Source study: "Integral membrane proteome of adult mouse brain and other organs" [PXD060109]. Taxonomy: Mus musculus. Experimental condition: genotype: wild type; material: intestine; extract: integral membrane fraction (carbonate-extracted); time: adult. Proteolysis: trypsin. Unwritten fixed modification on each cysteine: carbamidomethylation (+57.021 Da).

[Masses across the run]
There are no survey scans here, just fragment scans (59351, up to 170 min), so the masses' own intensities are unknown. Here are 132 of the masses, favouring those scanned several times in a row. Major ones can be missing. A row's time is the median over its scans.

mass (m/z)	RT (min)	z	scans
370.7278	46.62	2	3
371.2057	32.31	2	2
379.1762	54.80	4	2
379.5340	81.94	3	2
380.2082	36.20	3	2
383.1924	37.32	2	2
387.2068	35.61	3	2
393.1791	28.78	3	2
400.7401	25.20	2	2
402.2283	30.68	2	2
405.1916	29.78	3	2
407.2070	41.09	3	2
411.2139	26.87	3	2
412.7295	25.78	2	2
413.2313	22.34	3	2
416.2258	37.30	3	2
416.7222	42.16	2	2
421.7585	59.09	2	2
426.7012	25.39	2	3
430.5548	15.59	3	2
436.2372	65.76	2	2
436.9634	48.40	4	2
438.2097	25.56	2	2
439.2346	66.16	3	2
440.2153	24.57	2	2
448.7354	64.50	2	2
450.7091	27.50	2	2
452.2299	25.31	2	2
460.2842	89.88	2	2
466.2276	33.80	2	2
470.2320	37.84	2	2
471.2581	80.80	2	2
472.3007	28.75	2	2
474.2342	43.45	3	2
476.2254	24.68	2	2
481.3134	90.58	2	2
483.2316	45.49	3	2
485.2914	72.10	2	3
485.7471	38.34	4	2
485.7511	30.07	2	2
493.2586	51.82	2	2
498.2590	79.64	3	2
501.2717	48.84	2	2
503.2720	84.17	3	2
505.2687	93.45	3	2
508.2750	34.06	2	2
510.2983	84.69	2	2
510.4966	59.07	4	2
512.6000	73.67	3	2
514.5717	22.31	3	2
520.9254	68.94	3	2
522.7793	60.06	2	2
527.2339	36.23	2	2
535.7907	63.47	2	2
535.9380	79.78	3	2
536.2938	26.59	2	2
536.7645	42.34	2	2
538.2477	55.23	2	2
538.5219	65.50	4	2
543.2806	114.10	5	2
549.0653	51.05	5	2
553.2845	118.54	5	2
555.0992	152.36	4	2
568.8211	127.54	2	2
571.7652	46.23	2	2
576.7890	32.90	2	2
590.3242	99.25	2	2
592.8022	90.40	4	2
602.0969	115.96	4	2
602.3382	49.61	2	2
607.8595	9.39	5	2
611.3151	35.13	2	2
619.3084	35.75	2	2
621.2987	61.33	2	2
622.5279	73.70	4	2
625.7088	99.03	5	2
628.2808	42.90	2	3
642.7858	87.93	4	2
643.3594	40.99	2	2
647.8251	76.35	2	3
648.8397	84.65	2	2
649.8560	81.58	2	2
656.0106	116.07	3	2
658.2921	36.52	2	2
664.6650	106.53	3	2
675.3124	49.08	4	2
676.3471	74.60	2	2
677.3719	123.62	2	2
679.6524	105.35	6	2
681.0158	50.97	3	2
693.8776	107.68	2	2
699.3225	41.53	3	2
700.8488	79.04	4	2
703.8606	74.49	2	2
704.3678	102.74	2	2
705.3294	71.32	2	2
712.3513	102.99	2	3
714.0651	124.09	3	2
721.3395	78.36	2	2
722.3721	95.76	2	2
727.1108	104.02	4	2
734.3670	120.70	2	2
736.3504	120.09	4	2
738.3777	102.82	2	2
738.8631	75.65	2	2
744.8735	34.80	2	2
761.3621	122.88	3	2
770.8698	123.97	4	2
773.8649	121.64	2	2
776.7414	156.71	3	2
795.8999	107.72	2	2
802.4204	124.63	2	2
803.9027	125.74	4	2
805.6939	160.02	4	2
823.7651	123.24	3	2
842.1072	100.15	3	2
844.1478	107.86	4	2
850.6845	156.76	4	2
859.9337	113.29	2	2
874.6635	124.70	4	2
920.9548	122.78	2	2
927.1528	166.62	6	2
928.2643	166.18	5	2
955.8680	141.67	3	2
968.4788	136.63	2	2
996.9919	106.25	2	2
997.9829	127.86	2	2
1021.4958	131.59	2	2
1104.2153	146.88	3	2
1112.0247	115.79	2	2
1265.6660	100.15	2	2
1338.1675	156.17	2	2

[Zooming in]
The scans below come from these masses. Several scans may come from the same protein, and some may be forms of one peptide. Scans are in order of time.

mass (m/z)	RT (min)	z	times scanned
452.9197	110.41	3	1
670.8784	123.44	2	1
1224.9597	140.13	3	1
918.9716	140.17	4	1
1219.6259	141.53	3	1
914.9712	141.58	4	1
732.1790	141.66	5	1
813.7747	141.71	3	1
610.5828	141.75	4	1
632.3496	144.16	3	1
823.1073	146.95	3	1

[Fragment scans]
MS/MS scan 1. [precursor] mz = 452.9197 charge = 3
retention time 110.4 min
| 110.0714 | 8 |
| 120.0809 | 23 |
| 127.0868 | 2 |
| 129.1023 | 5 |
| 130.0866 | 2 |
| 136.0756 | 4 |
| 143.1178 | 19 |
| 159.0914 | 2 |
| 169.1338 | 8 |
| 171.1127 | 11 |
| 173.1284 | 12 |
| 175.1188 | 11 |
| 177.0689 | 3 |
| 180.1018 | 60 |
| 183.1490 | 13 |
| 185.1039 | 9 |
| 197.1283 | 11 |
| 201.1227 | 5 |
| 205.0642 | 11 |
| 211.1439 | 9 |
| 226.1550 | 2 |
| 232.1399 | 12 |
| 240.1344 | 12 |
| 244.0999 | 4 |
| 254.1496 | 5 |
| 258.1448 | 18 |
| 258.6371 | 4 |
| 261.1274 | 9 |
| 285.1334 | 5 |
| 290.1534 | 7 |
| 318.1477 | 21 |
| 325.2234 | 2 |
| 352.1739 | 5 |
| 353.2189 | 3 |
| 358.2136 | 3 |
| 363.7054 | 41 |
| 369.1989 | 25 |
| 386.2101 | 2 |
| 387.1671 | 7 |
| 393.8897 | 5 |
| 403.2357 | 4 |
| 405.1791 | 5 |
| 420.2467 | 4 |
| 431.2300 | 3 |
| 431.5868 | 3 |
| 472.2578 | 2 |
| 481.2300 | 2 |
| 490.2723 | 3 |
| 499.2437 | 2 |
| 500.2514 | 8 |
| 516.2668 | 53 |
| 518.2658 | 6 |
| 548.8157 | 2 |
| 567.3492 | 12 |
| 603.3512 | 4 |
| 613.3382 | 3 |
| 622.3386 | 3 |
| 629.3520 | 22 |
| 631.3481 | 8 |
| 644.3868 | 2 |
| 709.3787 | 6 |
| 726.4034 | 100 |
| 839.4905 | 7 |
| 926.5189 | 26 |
Suggested sequence: IM[Oxidation]GISLPLFHGR
Confidence: very strong, 99%
Lower-ranked matches: none
Protein: 2-acylglycerol O-acyltransferase 2 (Mogat2, Q80W94)
Labelled peaks: 175.1188 y(1)+ | 232.1399 y(2)+ | 369.1989 y(3)+ | 185.1039 y(3)++ | 516.2668 y(4)+ | 258.6371 y(4)++ | 629.3520 y(5)+ | 726.4034 y(6)+ | 363.7054 y(6)++ | 839.4905 y(7)+ | 420.2467 y(7)++ | 926.5189 y(8)+ | 548.8157 y(10)++ | 622.3386 y(11)++ | 261.1274 b(2)+ | 318.1477 b(3)+ | 431.2300 b(4)+ | 518.2658 b(5)+ | 631.3481 b(6)+ | 352.1739 y(3)-NH3+ | 499.2437 y(4)-NH3+ | 709.3787 y(6)-NH3+ | 197.1283 b(2)-CH4SO+ | 254.1496 b(3)-CH4SO+ | 500.2514 b(5)-H2O+ | 567.3492 b(6)-CH4SO+ | 613.3382 b(6)-H2O+ | 290.1534 a(3)+ | 403.2357 a(4)+ | 490.2723 a(5)+ | 603.3512 a(6)+ | 431.5868 precursor-CH4SO+++ | 143.1178 int GI-CO | 171.1127 int GI | 173.1284 int IS-CO | 177.0689 int M[Oxidation]G-CO | 183.1490 int LP-CO | 201.1227 int IS | 205.0642 int M[Oxidation]G | 211.1439 int LP | 240.1344 int GIS-H2O | 258.1448 int GIS | 285.1334 int FH | 358.2136 int PLF | 405.1791 int M[Oxidation]GIS | 110.0714 Imm-H | 120.0809 Imm-F

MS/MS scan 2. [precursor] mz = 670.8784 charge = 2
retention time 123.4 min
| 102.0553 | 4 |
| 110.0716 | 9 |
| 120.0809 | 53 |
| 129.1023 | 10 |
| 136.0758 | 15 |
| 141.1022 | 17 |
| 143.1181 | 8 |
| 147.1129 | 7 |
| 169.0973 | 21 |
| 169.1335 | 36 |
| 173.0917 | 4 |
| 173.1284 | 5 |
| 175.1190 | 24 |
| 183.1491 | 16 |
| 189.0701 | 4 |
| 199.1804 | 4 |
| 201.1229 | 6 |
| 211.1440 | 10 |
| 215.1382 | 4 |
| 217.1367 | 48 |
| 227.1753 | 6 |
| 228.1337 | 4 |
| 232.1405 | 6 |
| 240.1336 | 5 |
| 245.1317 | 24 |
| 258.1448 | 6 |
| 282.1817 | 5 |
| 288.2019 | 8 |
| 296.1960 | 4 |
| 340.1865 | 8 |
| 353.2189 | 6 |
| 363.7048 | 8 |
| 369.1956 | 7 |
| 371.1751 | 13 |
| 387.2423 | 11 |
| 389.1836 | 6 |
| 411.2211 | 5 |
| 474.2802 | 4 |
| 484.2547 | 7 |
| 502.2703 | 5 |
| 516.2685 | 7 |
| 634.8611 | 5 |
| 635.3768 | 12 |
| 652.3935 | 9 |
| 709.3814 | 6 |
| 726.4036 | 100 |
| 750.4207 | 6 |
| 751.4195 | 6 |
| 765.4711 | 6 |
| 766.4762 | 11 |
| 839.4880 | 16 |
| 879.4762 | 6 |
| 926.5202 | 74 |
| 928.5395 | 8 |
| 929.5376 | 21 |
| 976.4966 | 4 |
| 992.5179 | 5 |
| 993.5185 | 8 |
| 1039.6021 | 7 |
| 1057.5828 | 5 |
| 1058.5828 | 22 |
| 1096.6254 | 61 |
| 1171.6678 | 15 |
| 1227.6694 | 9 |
Compared with scan 1, this peptide measures about 16.00 Da lighter. Shared peaks include scan 1's y(1)+, y(2)+, y(3)+, y(4)+, y(6)+, y(6)++, y(7)+ and y(8)+. Moved by the same mass: scan 1's b(2)+ to 245.1317, b(5)+ to 502.2703.
Suggested sequence: IMGISLPLFHGR
Confidence: very strong, 99%
Lower-ranked matches: none
Protein: 2-acylglycerol O-acyltransferase 2 (Mogat2, Q80W94)
Labelled peaks: 175.1190 y(1)+ | 232.1405 y(2)+ | 369.1956 y(3)+ | 516.2685 y(4)+ | 726.4036 y(6)+ | 363.7048 y(6)++ | 839.4880 y(7)+ | 926.5202 y(8)+ | 1039.6021 y(9)+ | 1096.6254 y(10)+ | 1227.6694 y(11)+ | 245.1317 b(2)+ | 502.2703 b(5)+ | 709.3814 y(6)-NH3+ | 484.2547 b(5)-H2O+ | 217.1367 a(2)+ | 173.1284 int IS-CO | 183.1491 int LP-CO | 189.0701 int MG | 201.1229 int IS | 211.1440 int LP | 240.1336 int GIS-H2O | 258.1448 int GIS | 389.1836 int MGIS | 110.0716 Imm-H | 120.0809 Imm-F

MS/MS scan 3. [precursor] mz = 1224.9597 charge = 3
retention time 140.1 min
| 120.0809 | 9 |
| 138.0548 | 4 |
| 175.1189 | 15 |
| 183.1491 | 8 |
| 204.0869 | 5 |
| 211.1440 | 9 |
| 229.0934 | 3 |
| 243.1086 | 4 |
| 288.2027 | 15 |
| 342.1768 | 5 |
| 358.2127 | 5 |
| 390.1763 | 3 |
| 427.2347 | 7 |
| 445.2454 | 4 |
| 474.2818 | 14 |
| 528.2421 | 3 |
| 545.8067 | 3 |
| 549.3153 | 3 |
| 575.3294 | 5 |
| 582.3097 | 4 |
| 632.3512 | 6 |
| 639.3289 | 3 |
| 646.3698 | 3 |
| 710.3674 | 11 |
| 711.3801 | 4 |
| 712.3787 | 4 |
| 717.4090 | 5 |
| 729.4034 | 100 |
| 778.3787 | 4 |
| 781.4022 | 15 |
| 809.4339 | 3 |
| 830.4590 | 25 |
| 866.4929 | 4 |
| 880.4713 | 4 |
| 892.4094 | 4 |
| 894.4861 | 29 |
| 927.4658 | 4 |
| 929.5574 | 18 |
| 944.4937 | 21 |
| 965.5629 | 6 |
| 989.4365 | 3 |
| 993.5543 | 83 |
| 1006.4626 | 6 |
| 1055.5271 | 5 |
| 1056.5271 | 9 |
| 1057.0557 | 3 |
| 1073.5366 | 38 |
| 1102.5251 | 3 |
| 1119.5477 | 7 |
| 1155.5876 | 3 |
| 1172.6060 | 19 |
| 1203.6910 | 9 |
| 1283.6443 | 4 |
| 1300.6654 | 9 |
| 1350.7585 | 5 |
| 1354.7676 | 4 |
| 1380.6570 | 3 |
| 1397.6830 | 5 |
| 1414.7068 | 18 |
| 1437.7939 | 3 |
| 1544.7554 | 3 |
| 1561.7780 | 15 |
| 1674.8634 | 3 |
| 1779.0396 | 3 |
Suggested sequence: LALM[Oxidation]HGAALVPIFSFGENNLFNQVENTPGTWLR
Confidence: very strong, 99%
Lower-ranked matches: none
Protein: 2-acylglycerol O-acyltransferase 2 (Mogat2, Q80W94)
Labelled peaks: 175.1189 y(1)+ | 288.2027 y(2)+ | 474.2818 y(3)+ | 575.3294 y(4)+ | 632.3512 y(5)+ | 729.4034 y(6)+ | 830.4590 y(7)+ | 944.4937 y(8)+ | 1073.5366 y(9)+ | 1172.6060 y(10)+ | 1300.6654 y(11)+ | 1414.7068 y(12)+ | 1561.7780 y(13)+ | 1674.8634 y(14)+ | 445.2454 b(4)+ | 582.3097 b(5)+ | 639.3289 b(6)+ | 710.3674 b(7)+ | 781.4022 b(8)+ | 894.4861 b(9)+ | 993.5543 b(10)+ | 545.8067 b(11)++ | 1203.6910 b(12)+ | 1350.7585 b(13)+ | 1437.7939 b(14)+ | 712.3787 y(6)-NH3+ | 927.4658 y(8)-NH3+ | 1055.5271 y(9)-H2O+ | 1155.5876 y(10)-NH3+ | 1283.6443 y(11)-NH3+ | 1397.6830 y(12)-NH3+ | 1544.7554 y(13)-NH3+ | 427.2347 b(4)-H2O+ | 646.3698 b(7)-CH4SO+ | 717.4090 b(8)-CH4SO+ | 929.5574 b(10)-CH4SO+ | 866.4929 a(9)+ | 965.5629 a(10)+ | 183.1491 int PI-CO | 211.1440 int PI | 229.0934 int NN | 243.1086 int NQ | 342.1768 int NNL | 358.2127 int PIF | 390.1763 int FNQ | 120.0809 Imm-F

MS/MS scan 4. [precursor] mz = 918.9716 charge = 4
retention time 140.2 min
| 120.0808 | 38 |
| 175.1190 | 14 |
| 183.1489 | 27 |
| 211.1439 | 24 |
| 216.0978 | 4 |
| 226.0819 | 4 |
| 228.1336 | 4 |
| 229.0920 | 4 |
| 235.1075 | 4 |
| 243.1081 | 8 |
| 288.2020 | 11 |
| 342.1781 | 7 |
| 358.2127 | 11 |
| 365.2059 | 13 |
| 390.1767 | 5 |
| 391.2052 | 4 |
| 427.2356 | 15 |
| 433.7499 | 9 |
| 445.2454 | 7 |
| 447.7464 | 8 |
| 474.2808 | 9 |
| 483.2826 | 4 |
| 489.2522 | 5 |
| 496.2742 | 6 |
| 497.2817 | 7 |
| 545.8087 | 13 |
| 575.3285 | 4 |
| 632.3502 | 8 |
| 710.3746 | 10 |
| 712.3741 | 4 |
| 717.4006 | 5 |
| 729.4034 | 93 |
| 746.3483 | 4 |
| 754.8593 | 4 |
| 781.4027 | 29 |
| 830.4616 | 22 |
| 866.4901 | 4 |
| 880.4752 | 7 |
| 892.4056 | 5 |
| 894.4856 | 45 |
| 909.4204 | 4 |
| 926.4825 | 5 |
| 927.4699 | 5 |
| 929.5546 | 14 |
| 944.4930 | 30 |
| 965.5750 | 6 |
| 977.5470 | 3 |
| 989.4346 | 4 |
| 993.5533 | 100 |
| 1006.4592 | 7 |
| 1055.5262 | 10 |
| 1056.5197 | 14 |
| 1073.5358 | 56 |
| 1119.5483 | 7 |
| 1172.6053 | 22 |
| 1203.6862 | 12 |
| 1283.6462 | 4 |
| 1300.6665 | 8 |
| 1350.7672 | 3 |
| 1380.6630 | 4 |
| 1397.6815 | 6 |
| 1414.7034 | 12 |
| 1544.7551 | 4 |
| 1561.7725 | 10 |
Same neutral mass as scan 3, at another charge and at about the same time. Recurring here: scan 3's y(5)+, y(6)+, y(8)+, y(9)+, y(10)+, y(11)+, y(12)+ and y(13)+.
Suggested sequence: LALM[Oxidation]HGAALVPIFSFGENNLFNQVENTPGTWLR
Confidence: very strong, 99%
Lower-ranked matches: none
Protein: 2-acylglycerol O-acyltransferase 2 (Mogat2, Q80W94)
Labelled peaks: 175.1190 y(1)+ | 288.2020 y(2)+ | 474.2808 y(3)+ | 575.3285 y(4)+ | 632.3502 y(5)+ | 729.4034 y(6)+ | 365.2059 y(6)++ | 944.4930 y(8)+ | 1073.5358 y(9)+ | 1172.6053 y(10)+ | 1300.6665 y(11)+ | 1414.7034 y(12)+ | 1561.7725 y(13)+ | 445.2454 b(4)+ | 781.4027 b(8)+ | 391.2052 b(8)++ | 894.4856 b(9)+ | 447.7464 b(9)++ | 993.5533 b(10)+ | 497.2817 b(10)++ | 545.8087 b(11)++ | 1203.6862 b(12)+ | 1350.7672 b(13)+ | 712.3741 y(6)-NH3+ | 926.4825 y(8)-H2O+ | 927.4699 y(8)-NH3+ | 1055.5262 y(9)-H2O+ | 1056.5197 y(9)-NH3+ | 1283.6462 y(11)-NH3+ | 1397.6815 y(12)-NH3+ | 1544.7551 y(13)-NH3+ | 427.2356 b(4)-H2O+ | 717.4006 b(8)-CH4SO+ | 929.5546 b(10)-CH4SO+ | 866.4901 a(9)+ | 183.1489 int PI-CO | 211.1439 int PI | 216.0978 int NT | 228.1336 int NL | 229.0920 int NN | 235.1075 int FS | 243.1081 int NQ | 342.1781 int NNL | 358.2127 int PIF | 390.1767 int FNQ | 120.0808 Imm-F

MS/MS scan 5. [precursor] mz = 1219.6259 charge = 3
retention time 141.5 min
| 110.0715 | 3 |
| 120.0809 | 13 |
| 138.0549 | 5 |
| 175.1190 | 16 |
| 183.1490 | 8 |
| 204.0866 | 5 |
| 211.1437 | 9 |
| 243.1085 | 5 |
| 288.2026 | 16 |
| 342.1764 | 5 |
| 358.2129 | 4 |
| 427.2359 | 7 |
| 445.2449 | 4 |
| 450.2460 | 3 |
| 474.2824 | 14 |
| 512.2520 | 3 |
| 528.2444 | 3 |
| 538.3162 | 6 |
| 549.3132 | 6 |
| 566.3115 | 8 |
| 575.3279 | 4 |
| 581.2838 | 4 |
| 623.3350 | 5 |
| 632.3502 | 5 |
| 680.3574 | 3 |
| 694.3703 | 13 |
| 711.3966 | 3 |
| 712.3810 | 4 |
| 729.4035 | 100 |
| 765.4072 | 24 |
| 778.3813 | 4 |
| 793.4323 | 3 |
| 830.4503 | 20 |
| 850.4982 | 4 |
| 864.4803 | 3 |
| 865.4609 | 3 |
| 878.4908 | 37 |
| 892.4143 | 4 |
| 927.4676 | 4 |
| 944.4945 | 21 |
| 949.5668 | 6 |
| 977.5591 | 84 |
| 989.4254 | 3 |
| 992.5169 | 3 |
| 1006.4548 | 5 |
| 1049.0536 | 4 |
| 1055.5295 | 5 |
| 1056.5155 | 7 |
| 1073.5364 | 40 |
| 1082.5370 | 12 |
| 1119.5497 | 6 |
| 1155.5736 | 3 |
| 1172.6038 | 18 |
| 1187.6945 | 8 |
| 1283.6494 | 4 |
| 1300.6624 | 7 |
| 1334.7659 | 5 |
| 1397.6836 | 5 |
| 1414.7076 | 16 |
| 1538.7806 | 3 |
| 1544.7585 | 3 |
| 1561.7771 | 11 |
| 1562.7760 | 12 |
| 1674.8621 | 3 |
Relative to scan 3, this peptide measures about 16.00 Da lighter. Shared peaks include scan 3's y(7)+, y(8)+, y(9)+, y(10)+, y(11)+, y(12)+, y(13)+ and y(14)+. Moved by the same mass: scan 3's b(5)+ to 566.3115, b(6)+ to 623.3350, b(7)+ to 694.3703, b(8)+ to 765.4072, b(9)+ to 878.4908.
Suggested sequence: LALMHGAALVPIFSFGENNLFNQVENTPGTWLR
Confidence: very strong, 99%
Lower-ranked matches: none
Protein: 2-acylglycerol O-acyltransferase 2 (Mogat2, Q80W94)
Labelled peaks: 175.1190 y(1)+ | 288.2026 y(2)+ | 474.2824 y(3)+ | 575.3279 y(4)+ | 632.3502 y(5)+ | 729.4035 y(6)+ | 830.4503 y(7)+ | 944.4945 y(8)+ | 1073.5364 y(9)+ | 1172.6038 y(10)+ | 1300.6624 y(11)+ | 1414.7076 y(12)+ | 1561.7771 y(13)+ | 1674.8621 y(14)+ | 566.3115 b(5)+ | 623.3350 b(6)+ | 694.3703 b(7)+ | 765.4072 b(8)+ | 878.4908 b(9)+ | 977.5591 b(10)+ | 1187.6945 b(12)+ | 1334.7659 b(13)+ | 711.3966 b(14)++ | 712.3810 y(6)-NH3+ | 927.4676 y(8)-NH3+ | 1055.5295 y(9)-H2O+ | 1056.5155 y(9)-NH3+ | 1155.5736 y(10)-NH3+ | 1397.6836 y(12)-NH3+ | 1544.7585 y(13)-NH3+ | 538.3162 a(5)+ | 850.4982 a(9)+ | 949.5668 a(10)+ | 183.1490 int PI-CO | 211.1437 int PI | 243.1085 int NQ | 342.1764 int NNL | 358.2129 int PIF | 445.2449 int PIFS | 110.0715 Imm-H | 120.0809 Imm-F | 1562.7760 y(13)+ M+1

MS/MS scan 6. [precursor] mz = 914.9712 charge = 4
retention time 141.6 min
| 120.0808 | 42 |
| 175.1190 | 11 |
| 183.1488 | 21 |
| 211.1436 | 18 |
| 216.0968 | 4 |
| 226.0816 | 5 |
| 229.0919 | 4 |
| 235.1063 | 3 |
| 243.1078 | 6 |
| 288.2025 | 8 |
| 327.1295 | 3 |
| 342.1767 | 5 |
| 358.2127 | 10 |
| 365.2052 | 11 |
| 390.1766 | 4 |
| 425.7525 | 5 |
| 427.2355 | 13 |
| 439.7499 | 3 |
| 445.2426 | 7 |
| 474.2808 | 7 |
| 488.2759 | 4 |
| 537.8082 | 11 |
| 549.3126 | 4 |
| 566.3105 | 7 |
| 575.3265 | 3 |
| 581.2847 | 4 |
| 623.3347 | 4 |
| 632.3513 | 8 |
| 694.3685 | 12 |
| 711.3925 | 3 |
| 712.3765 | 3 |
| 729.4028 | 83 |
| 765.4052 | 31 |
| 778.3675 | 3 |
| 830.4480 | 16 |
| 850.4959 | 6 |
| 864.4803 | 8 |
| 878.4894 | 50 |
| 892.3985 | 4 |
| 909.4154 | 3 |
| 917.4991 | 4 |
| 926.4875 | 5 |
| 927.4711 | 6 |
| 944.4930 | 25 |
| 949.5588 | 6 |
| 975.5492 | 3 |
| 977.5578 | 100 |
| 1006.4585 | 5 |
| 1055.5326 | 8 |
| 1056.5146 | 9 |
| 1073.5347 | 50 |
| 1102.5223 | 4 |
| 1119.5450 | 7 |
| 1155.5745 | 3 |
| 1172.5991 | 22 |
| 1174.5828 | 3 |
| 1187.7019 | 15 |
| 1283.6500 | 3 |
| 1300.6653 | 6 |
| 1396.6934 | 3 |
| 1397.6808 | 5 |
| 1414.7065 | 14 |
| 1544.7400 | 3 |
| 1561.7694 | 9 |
Same neutral mass as scan 5, at another charge and at about the same time. Shared peaks include that scan's y(6)+, y(7)+, y(8)+, y(9)+, y(10)+, y(11)+, y(12)+ and y(13)+.
Suggested sequence: LALMHGAALVPIFSFGENNLFNQVENTPGTWLR
Confidence: very strong, 99%
Lower-ranked matches: none
Protein: 2-acylglycerol O-acyltransferase 2 (Mogat2, Q80W94)
Labelled peaks: 175.1190 y(1)+ | 288.2025 y(2)+ | 474.2808 y(3)+ | 575.3265 y(4)+ | 632.3513 y(5)+ | 729.4028 y(6)+ | 365.2052 y(6)++ | 830.4480 y(7)+ | 944.4930 y(8)+ | 1073.5347 y(9)+ | 1172.5991 y(10)+ | 1300.6653 y(11)+ | 1414.7065 y(12)+ | 1561.7694 y(13)+ | 566.3105 b(5)+ | 623.3347 b(6)+ | 694.3685 b(7)+ | 765.4052 b(8)+ | 878.4894 b(9)+ | 439.7499 b(9)++ | 977.5578 b(10)+ | 537.8082 b(11)++ | 1187.7019 b(12)+ | 712.3765 y(6)-NH3+ | 926.4875 y(8)-H2O+ | 927.4711 y(8)-NH3+ | 1055.5326 y(9)-H2O+ | 1056.5146 y(9)-NH3+ | 1155.5745 y(10)-NH3+ | 1396.6934 y(12)-H2O+ | 1397.6808 y(12)-NH3+ | 1544.7400 y(13)-NH3+ | 850.4959 a(9)+ | 949.5588 a(10)+ | 183.1488 int PI-CO | 211.1436 int PI | 216.0968 int NT | 229.0919 int NN | 235.1063 int FS | 243.1078 int NQ | 342.1767 int NNL | 358.2127 int PIF | 390.1766 int FNQ | 445.2426 int PIFS | 120.0808 Imm-F

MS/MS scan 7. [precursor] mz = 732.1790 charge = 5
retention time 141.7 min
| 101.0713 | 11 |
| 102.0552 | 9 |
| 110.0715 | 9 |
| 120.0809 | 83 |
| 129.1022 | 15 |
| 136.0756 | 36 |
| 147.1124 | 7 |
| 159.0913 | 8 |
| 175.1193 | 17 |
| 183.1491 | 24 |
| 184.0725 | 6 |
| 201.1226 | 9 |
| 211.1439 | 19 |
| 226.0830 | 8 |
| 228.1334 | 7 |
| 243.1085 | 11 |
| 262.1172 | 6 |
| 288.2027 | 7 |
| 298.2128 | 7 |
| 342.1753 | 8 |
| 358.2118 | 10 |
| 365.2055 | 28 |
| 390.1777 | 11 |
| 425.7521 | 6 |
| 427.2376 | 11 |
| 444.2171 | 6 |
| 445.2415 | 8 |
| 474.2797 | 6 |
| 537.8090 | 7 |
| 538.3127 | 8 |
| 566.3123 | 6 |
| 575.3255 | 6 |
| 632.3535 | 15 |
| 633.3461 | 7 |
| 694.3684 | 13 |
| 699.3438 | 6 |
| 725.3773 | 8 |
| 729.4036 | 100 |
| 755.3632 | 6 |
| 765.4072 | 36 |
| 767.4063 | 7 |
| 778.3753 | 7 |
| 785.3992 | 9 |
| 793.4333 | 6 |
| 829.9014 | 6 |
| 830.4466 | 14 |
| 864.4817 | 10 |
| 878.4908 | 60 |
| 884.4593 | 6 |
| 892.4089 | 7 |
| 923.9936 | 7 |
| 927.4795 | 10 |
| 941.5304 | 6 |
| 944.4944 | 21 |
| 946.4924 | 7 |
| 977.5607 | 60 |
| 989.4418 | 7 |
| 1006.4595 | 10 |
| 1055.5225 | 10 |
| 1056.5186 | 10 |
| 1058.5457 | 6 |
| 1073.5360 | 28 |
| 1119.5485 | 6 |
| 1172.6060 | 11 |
The same neutral mass as scan 5, in a different charge state and at about the same time. The peaks in common include that scan's y(3)+, y(4)+, y(5)+, y(6)+, y(7)+, y(8)+, y(9)+ and y(10)+.
Suggested sequence: LALMHGAALVPIFSFGENNLFNQVENTPGTWLR
Confidence: very strong, 99%
Lower-ranked matches: none
Protein: 2-acylglycerol O-acyltransferase 2 (Mogat2, Q80W94)
Labelled peaks: 175.1193 y(1)+ | 288.2027 y(2)+ | 474.2797 y(3)+ | 575.3255 y(4)+ | 632.3535 y(5)+ | 729.4036 y(6)+ | 365.2055 y(6)++ | 830.4466 y(7)+ | 944.4944 y(8)+ | 1073.5360 y(9)+ | 1172.6060 y(10)+ | 298.2128 b(3)+ | 566.3123 b(5)+ | 694.3684 b(7)+ | 765.4072 b(8)+ | 878.4908 b(9)+ | 977.5607 b(10)+ | 537.8090 b(11)++ | 1055.5225 y(9)-H2O+ | 1056.5186 y(9)-NH3+ | 699.3438 y(12)-NH3++ | 538.3127 a(5)+ | 183.1491 int PI-CO | 211.1439 int PI | 228.1334 int NL | 243.1085 int NQ | 262.1172 int FN | 342.1753 int NNL | 358.2118 int PIF | 390.1777 int FNQ | 445.2415 int PIFS | 101.0713 Imm-Q | 102.0552 Imm-E | 110.0715 Imm-H | 120.0809 Imm-F | 159.0913 Imm-W

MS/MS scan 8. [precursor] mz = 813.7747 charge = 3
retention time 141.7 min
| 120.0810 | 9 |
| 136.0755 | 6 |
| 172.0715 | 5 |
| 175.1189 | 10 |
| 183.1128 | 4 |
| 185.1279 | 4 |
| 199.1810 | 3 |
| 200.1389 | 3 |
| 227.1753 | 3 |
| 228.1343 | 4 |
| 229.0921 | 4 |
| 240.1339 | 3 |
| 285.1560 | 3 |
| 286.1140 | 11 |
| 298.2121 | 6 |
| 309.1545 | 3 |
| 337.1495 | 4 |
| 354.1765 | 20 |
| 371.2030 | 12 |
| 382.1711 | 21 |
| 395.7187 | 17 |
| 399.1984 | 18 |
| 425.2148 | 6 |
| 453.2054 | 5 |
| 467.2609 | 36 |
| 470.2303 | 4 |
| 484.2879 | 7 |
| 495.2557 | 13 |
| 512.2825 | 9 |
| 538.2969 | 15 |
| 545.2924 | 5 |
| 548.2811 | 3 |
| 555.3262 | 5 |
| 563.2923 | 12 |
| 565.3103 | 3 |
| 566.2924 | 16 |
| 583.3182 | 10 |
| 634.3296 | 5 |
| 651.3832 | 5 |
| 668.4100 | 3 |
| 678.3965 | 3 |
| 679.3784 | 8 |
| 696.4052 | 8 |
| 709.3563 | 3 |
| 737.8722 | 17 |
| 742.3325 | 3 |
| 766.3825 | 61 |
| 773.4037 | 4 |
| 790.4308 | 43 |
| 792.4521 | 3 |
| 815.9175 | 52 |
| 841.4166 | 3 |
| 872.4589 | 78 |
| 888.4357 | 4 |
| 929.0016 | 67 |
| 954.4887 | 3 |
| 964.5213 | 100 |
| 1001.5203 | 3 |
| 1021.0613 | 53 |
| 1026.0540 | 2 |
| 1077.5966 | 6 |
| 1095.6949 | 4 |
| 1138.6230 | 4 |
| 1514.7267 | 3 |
Suggested sequence: GGGNLLAIIVGGAQEALDARPGAYR
Confidence: very strong, 99%
Lower-ranked matches: none
Protein: 2-acylglycerol O-acyltransferase 2 (Mogat2, Q80W94)
Labelled peaks: 175.1189 y(1)+ | 563.2923 y(5)+ | 790.4308 y(7)+ | 395.7187 y(7)++ | 545.2924 y(10)++ | 709.3563 y(13)++ | 737.8722 y(14)++ | 766.3825 y(15)++ | 815.9175 y(16)++ | 872.4589 y(17)++ | 929.0016 y(18)++ | 964.5213 y(19)++ | 1021.0613 y(20)++ | 1077.5966 y(21)++ | 172.0715 b(3)+ | 286.1140 b(4)+ | 399.1984 b(5)+ | 512.2825 b(6)+ | 583.3182 b(7)+ | 696.4052 b(8)+ | 773.4037 y(7)-NH3+ | 888.4357 y(8)-NH3+ | 1001.5203 y(9)-NH3+ | 1514.7267 y(15)-NH3+ | 382.1711 b(5)-NH3+ | 495.2557 b(6)-NH3+ | 565.3103 b(7)-H2O+ | 566.2924 b(7)-NH3+ | 678.3965 b(8)-H2O+ | 679.3784 b(8)-NH3+ | 371.2030 a(5)+ | 484.2879 a(6)+ | 555.3262 a(7)+ | 668.4100 a(8)+ | 185.1279 int LA | 199.1810 int LL-CO | 200.1389 int NL-CO | 227.1753 int LL | 228.1343 int NL | 229.0921 int GGN | 285.1560 int GNL | 298.2121 int LLA | 136.0755 Imm-Y

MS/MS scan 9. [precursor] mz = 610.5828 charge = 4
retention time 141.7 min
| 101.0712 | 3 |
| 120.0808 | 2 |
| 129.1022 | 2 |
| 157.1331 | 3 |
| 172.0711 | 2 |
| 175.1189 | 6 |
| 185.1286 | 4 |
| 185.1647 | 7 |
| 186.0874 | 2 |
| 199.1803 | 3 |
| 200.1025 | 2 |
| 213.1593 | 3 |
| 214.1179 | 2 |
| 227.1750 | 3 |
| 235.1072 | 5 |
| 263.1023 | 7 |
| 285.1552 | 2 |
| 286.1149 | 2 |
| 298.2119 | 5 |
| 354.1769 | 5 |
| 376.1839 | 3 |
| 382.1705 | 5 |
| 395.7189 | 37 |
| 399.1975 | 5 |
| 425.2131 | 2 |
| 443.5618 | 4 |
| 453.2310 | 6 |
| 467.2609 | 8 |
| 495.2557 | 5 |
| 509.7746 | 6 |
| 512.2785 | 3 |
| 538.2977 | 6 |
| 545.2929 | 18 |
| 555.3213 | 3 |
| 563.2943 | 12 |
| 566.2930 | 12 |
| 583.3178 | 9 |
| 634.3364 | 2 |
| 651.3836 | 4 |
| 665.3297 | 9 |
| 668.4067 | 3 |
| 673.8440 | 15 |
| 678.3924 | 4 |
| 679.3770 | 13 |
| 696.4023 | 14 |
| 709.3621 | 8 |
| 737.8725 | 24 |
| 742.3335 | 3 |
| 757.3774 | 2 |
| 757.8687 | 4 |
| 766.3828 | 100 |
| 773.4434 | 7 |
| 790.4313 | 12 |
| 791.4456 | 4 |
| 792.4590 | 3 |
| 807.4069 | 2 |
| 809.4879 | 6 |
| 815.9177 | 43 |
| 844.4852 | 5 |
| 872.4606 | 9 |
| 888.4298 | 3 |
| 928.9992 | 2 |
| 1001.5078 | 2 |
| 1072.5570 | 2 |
Same neutral mass as scan 8, in a different charge state and at about the same time. Shared peaks include scan 8's y(7)++, y(10)++, y(13)++, y(14)++, y(15)++, y(16)++, y(17)++ and y(18)++.
Suggested sequence: GGGNLLAIIVGGAQEALDARPGAYR
Confidence: very strong, 99%
Lower-ranked matches: none
Protein: 2-acylglycerol O-acyltransferase 2 (Mogat2, Q80W94)
Labelled peaks: 175.1189 y(1)+ | 563.2943 y(5)+ | 790.4313 y(7)+ | 395.7189 y(7)++ | 453.2310 y(8)++ | 509.7746 y(9)++ | 545.2929 y(10)++ | 673.8440 y(12)++ | 709.3621 y(13)++ | 737.8725 y(14)++ | 766.3828 y(15)++ | 815.9177 y(16)++ | 872.4606 y(17)++ | 928.9992 y(18)++ | 172.0711 b(3)+ | 286.1149 b(4)+ | 399.1975 b(5)+ | 512.2785 b(6)+ | 583.3178 b(7)+ | 696.4023 b(8)+ | 809.4879 b(9)+ | 888.4298 y(8)-NH3+ | 1001.5078 y(9)-NH3+ | 1072.5570 y(10)-NH3+ | 665.3297 y(12)-NH3++ | 757.3774 y(15)-H2O++ | 757.8687 y(15)-NH3++ | 807.4069 y(16)-NH3++ | 382.1705 b(5)-NH3+ | 495.2557 b(6)-NH3+ | 566.2930 b(7)-NH3+ | 678.3924 b(8)-H2O+ | 679.3770 b(8)-NH3+ | 792.4590 b(9)-NH3+ | 555.3213 a(7)+ | 668.4067 a(8)+ | 157.1331 int LA-CO | 185.1286 int LA | 185.1647 int IV-CO | 186.0874 int GGA | 199.1803 int LL-CO | 200.1025 int AQ | 213.1593 int IV | 214.1179 int VGG | 227.1750 int LL | 235.1072 int AY | 285.1552 int GNL | 298.2119 int LLA | 101.0712 Imm-Q

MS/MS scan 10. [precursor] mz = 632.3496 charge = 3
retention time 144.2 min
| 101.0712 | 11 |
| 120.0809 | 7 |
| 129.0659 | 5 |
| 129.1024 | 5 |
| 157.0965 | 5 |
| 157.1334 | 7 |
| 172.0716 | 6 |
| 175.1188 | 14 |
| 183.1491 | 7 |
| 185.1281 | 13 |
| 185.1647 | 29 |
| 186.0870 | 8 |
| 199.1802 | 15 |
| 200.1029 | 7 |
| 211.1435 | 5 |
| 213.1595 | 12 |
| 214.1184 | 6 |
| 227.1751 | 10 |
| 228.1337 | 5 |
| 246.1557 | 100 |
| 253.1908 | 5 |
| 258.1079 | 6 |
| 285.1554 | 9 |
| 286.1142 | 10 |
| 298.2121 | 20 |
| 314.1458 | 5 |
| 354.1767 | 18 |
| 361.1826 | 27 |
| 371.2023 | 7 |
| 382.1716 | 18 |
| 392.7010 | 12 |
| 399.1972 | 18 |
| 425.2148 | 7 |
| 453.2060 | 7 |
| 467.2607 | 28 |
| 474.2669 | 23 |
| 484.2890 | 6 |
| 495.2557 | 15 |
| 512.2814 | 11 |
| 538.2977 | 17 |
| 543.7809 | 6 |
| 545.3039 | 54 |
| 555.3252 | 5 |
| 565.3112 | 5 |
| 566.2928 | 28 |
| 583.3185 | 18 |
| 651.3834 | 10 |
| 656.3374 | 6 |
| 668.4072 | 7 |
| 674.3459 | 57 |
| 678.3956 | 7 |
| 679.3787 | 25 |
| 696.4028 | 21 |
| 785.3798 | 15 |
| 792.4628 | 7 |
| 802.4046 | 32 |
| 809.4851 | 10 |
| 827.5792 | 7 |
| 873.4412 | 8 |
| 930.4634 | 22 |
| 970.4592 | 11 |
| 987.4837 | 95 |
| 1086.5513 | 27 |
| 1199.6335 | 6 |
Against scan 9, the neutral mass is about 544.28 Da lighter. Recurring here: that scan's b(3)+, b(4)+, b(5)+, b(6)+, b(7)+, b(8)+, b(9)+ and y(1)+. Shifted by that mass, divided by the ion's charge: that scan's y(7)+ to 246.1557 (y(2)+ here), y(16)++ to 543.7809 (y(11)++ here).
Suggested sequence: GGGNLLAIIVGGAQEALDAR
Confidence: very strong, 99%
Lower-ranked matches: none
Protein: 2-acylglycerol O-acyltransferase 2 (Mogat2, Q80W94)
Labelled peaks: 175.1188 y(1)+ | 246.1557 y(2)+ | 361.1826 y(3)+ | 474.2669 y(4)+ | 545.3039 y(5)+ | 674.3459 y(6)+ | 802.4046 y(7)+ | 873.4412 y(8)+ | 930.4634 y(9)+ | 987.4837 y(10)+ | 1086.5513 y(11)+ | 543.7809 y(11)++ | 1199.6335 y(12)+ | 172.0716 b(3)+ | 286.1142 b(4)+ | 399.1972 b(5)+ | 512.2814 b(6)+ | 583.3185 b(7)+ | 696.4028 b(8)+ | 809.4851 b(9)+ | 656.3374 y(6)-H2O+ | 785.3798 y(7)-NH3+ | 392.7010 y(7)-H2O++ | 970.4592 y(10)-NH3+ | 382.1716 b(5)-NH3+ | 495.2557 b(6)-NH3+ | 565.3112 b(7)-H2O+ | 566.2928 b(7)-NH3+ | 678.3956 b(8)-H2O+ | 679.3787 b(8)-NH3+ | 792.4628 b(9)-NH3+ | 371.2023 a(5)+ | 484.2890 a(6)+ | 555.3252 a(7)+ | 668.4072 a(8)+ | 129.0659 int GA | 129.1024 int VG-CO | 157.0965 int VG | 157.1334 int LA-CO | 185.1281 int LA | 185.1647 int IV-CO | 186.0870 int GGA | 199.1802 int LL-CO | 200.1029 int AQ | 213.1595 int IV | 214.1184 int VGG | 227.1751 int LL | 228.1337 int NL | 258.1079 int QE | 285.1554 int GNL | 298.2121 int LLA | 314.1458 int GGAQ | 101.0712 Imm-Q

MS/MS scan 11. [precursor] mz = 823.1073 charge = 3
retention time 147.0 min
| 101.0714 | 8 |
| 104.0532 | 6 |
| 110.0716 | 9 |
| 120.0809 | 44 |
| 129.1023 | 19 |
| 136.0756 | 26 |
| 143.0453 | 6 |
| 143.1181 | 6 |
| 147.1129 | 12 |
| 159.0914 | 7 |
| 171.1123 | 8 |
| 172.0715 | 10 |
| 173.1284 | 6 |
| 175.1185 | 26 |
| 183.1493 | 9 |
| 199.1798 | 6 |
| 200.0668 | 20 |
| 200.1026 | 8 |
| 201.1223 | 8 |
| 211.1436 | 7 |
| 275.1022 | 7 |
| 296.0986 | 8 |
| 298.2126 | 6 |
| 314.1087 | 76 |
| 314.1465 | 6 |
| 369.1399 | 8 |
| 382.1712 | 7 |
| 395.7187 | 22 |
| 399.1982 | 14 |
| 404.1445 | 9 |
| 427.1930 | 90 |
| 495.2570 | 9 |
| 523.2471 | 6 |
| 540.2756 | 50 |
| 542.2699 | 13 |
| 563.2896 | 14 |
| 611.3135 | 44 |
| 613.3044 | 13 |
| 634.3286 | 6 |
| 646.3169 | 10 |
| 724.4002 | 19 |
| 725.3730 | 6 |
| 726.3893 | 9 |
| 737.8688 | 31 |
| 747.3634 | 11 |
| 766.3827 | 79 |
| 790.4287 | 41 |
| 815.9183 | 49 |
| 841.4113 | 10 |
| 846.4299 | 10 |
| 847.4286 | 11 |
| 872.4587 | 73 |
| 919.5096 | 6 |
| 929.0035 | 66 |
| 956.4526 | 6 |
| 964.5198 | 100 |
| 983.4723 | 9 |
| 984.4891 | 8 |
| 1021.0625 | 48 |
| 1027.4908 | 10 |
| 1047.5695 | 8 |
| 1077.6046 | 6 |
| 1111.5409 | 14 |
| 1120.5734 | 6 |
Compared with scan 8, this peptide measures about 28.00 Da heavier. Recurring here: scan 8's y(14)++, y(15)++, y(16)++, y(17)++, y(18)++, y(19)++, y(20)++ and y(21)++. Moved by the same mass: scan 8's b(3)+ to 200.0668, b(4)+ to 314.1087, b(5)+ to 427.1930, b(6)+ to 540.2756, b(7)+ to 611.3135.
Suggested sequence: [Formyl]-GGGNLLAIIVGGAQEALDARPGAYR
Confidence: strong, 90%
Lower-ranked matches: none
Protein: 2-acylglycerol O-acyltransferase 2 (Mogat2, Q80W94)
Labelled peaks: 175.1185 y(1)+ | 563.2896 y(5)+ | 790.4287 y(7)+ | 395.7187 y(7)++ | 737.8688 y(14)++ | 766.3827 y(15)++ | 815.9183 y(16)++ | 872.4587 y(17)++ | 929.0035 y(18)++ | 964.5198 y(19)++ | 1021.0625 y(20)++ | 1077.6046 y(21)++ | 143.0453 b(2)+ | 200.0668 b(3)+ | 314.1087 b(4)+ | 427.1930 b(5)+ | 540.2756 b(6)+ | 611.3135 b(7)+ | 724.4002 b(8)+ | 296.0986 b(4)-H2O+ | 523.2471 b(6)-NH3+ | 172.0715 a(3)+ | 399.1982 a(5)+ | 200.1026 int AQ | 298.2126 int LLA | 314.1465 int GGAQ | 101.0714 Imm-Q | 136.0756 Imm-Y

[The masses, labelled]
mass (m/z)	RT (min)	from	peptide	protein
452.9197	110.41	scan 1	IM[Oxidation]GISLPLFHGR	Mogat2
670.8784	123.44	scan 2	IMGISLPLFHGR	Mogat2
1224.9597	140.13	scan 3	LALM[Oxidation]HGAALVPIFSFGENNLFNQVENTPGTWLR	Mogat2
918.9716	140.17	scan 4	LALM[Oxidation]HGAALVPIFSFGENNLFNQVENTPGTWLR	Mogat2
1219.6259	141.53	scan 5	LALMHGAALVPIFSFGENNLFNQVENTPGTWLR	Mogat2
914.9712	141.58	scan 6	LALMHGAALVPIFSFGENNLFNQVENTPGTWLR	Mogat2
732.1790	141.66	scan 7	LALMHGAALVPIFSFGENNLFNQVENTPGTWLR	Mogat2
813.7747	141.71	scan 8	GGGNLLAIIVGGAQEALDARPGAYR	Mogat2
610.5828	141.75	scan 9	GGGNLLAIIVGGAQEALDARPGAYR	Mogat2
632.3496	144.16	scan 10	GGGNLLAIIVGGAQEALDAR	Mogat2
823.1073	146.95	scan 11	[Formyl]-GGGNLLAIIVGGAQEALDARPGAYR	Mogat2

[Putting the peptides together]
- Scans 1, 2, 3, 4, 5, 6, 7, 8, 9, 10 and 11: 4 peptides of 2-acylglycerol O-acyltransferase 2 (Mogat2, Q80W94). These scans cover residues 176-200, 212-244 and 253-264 of its 334 residues.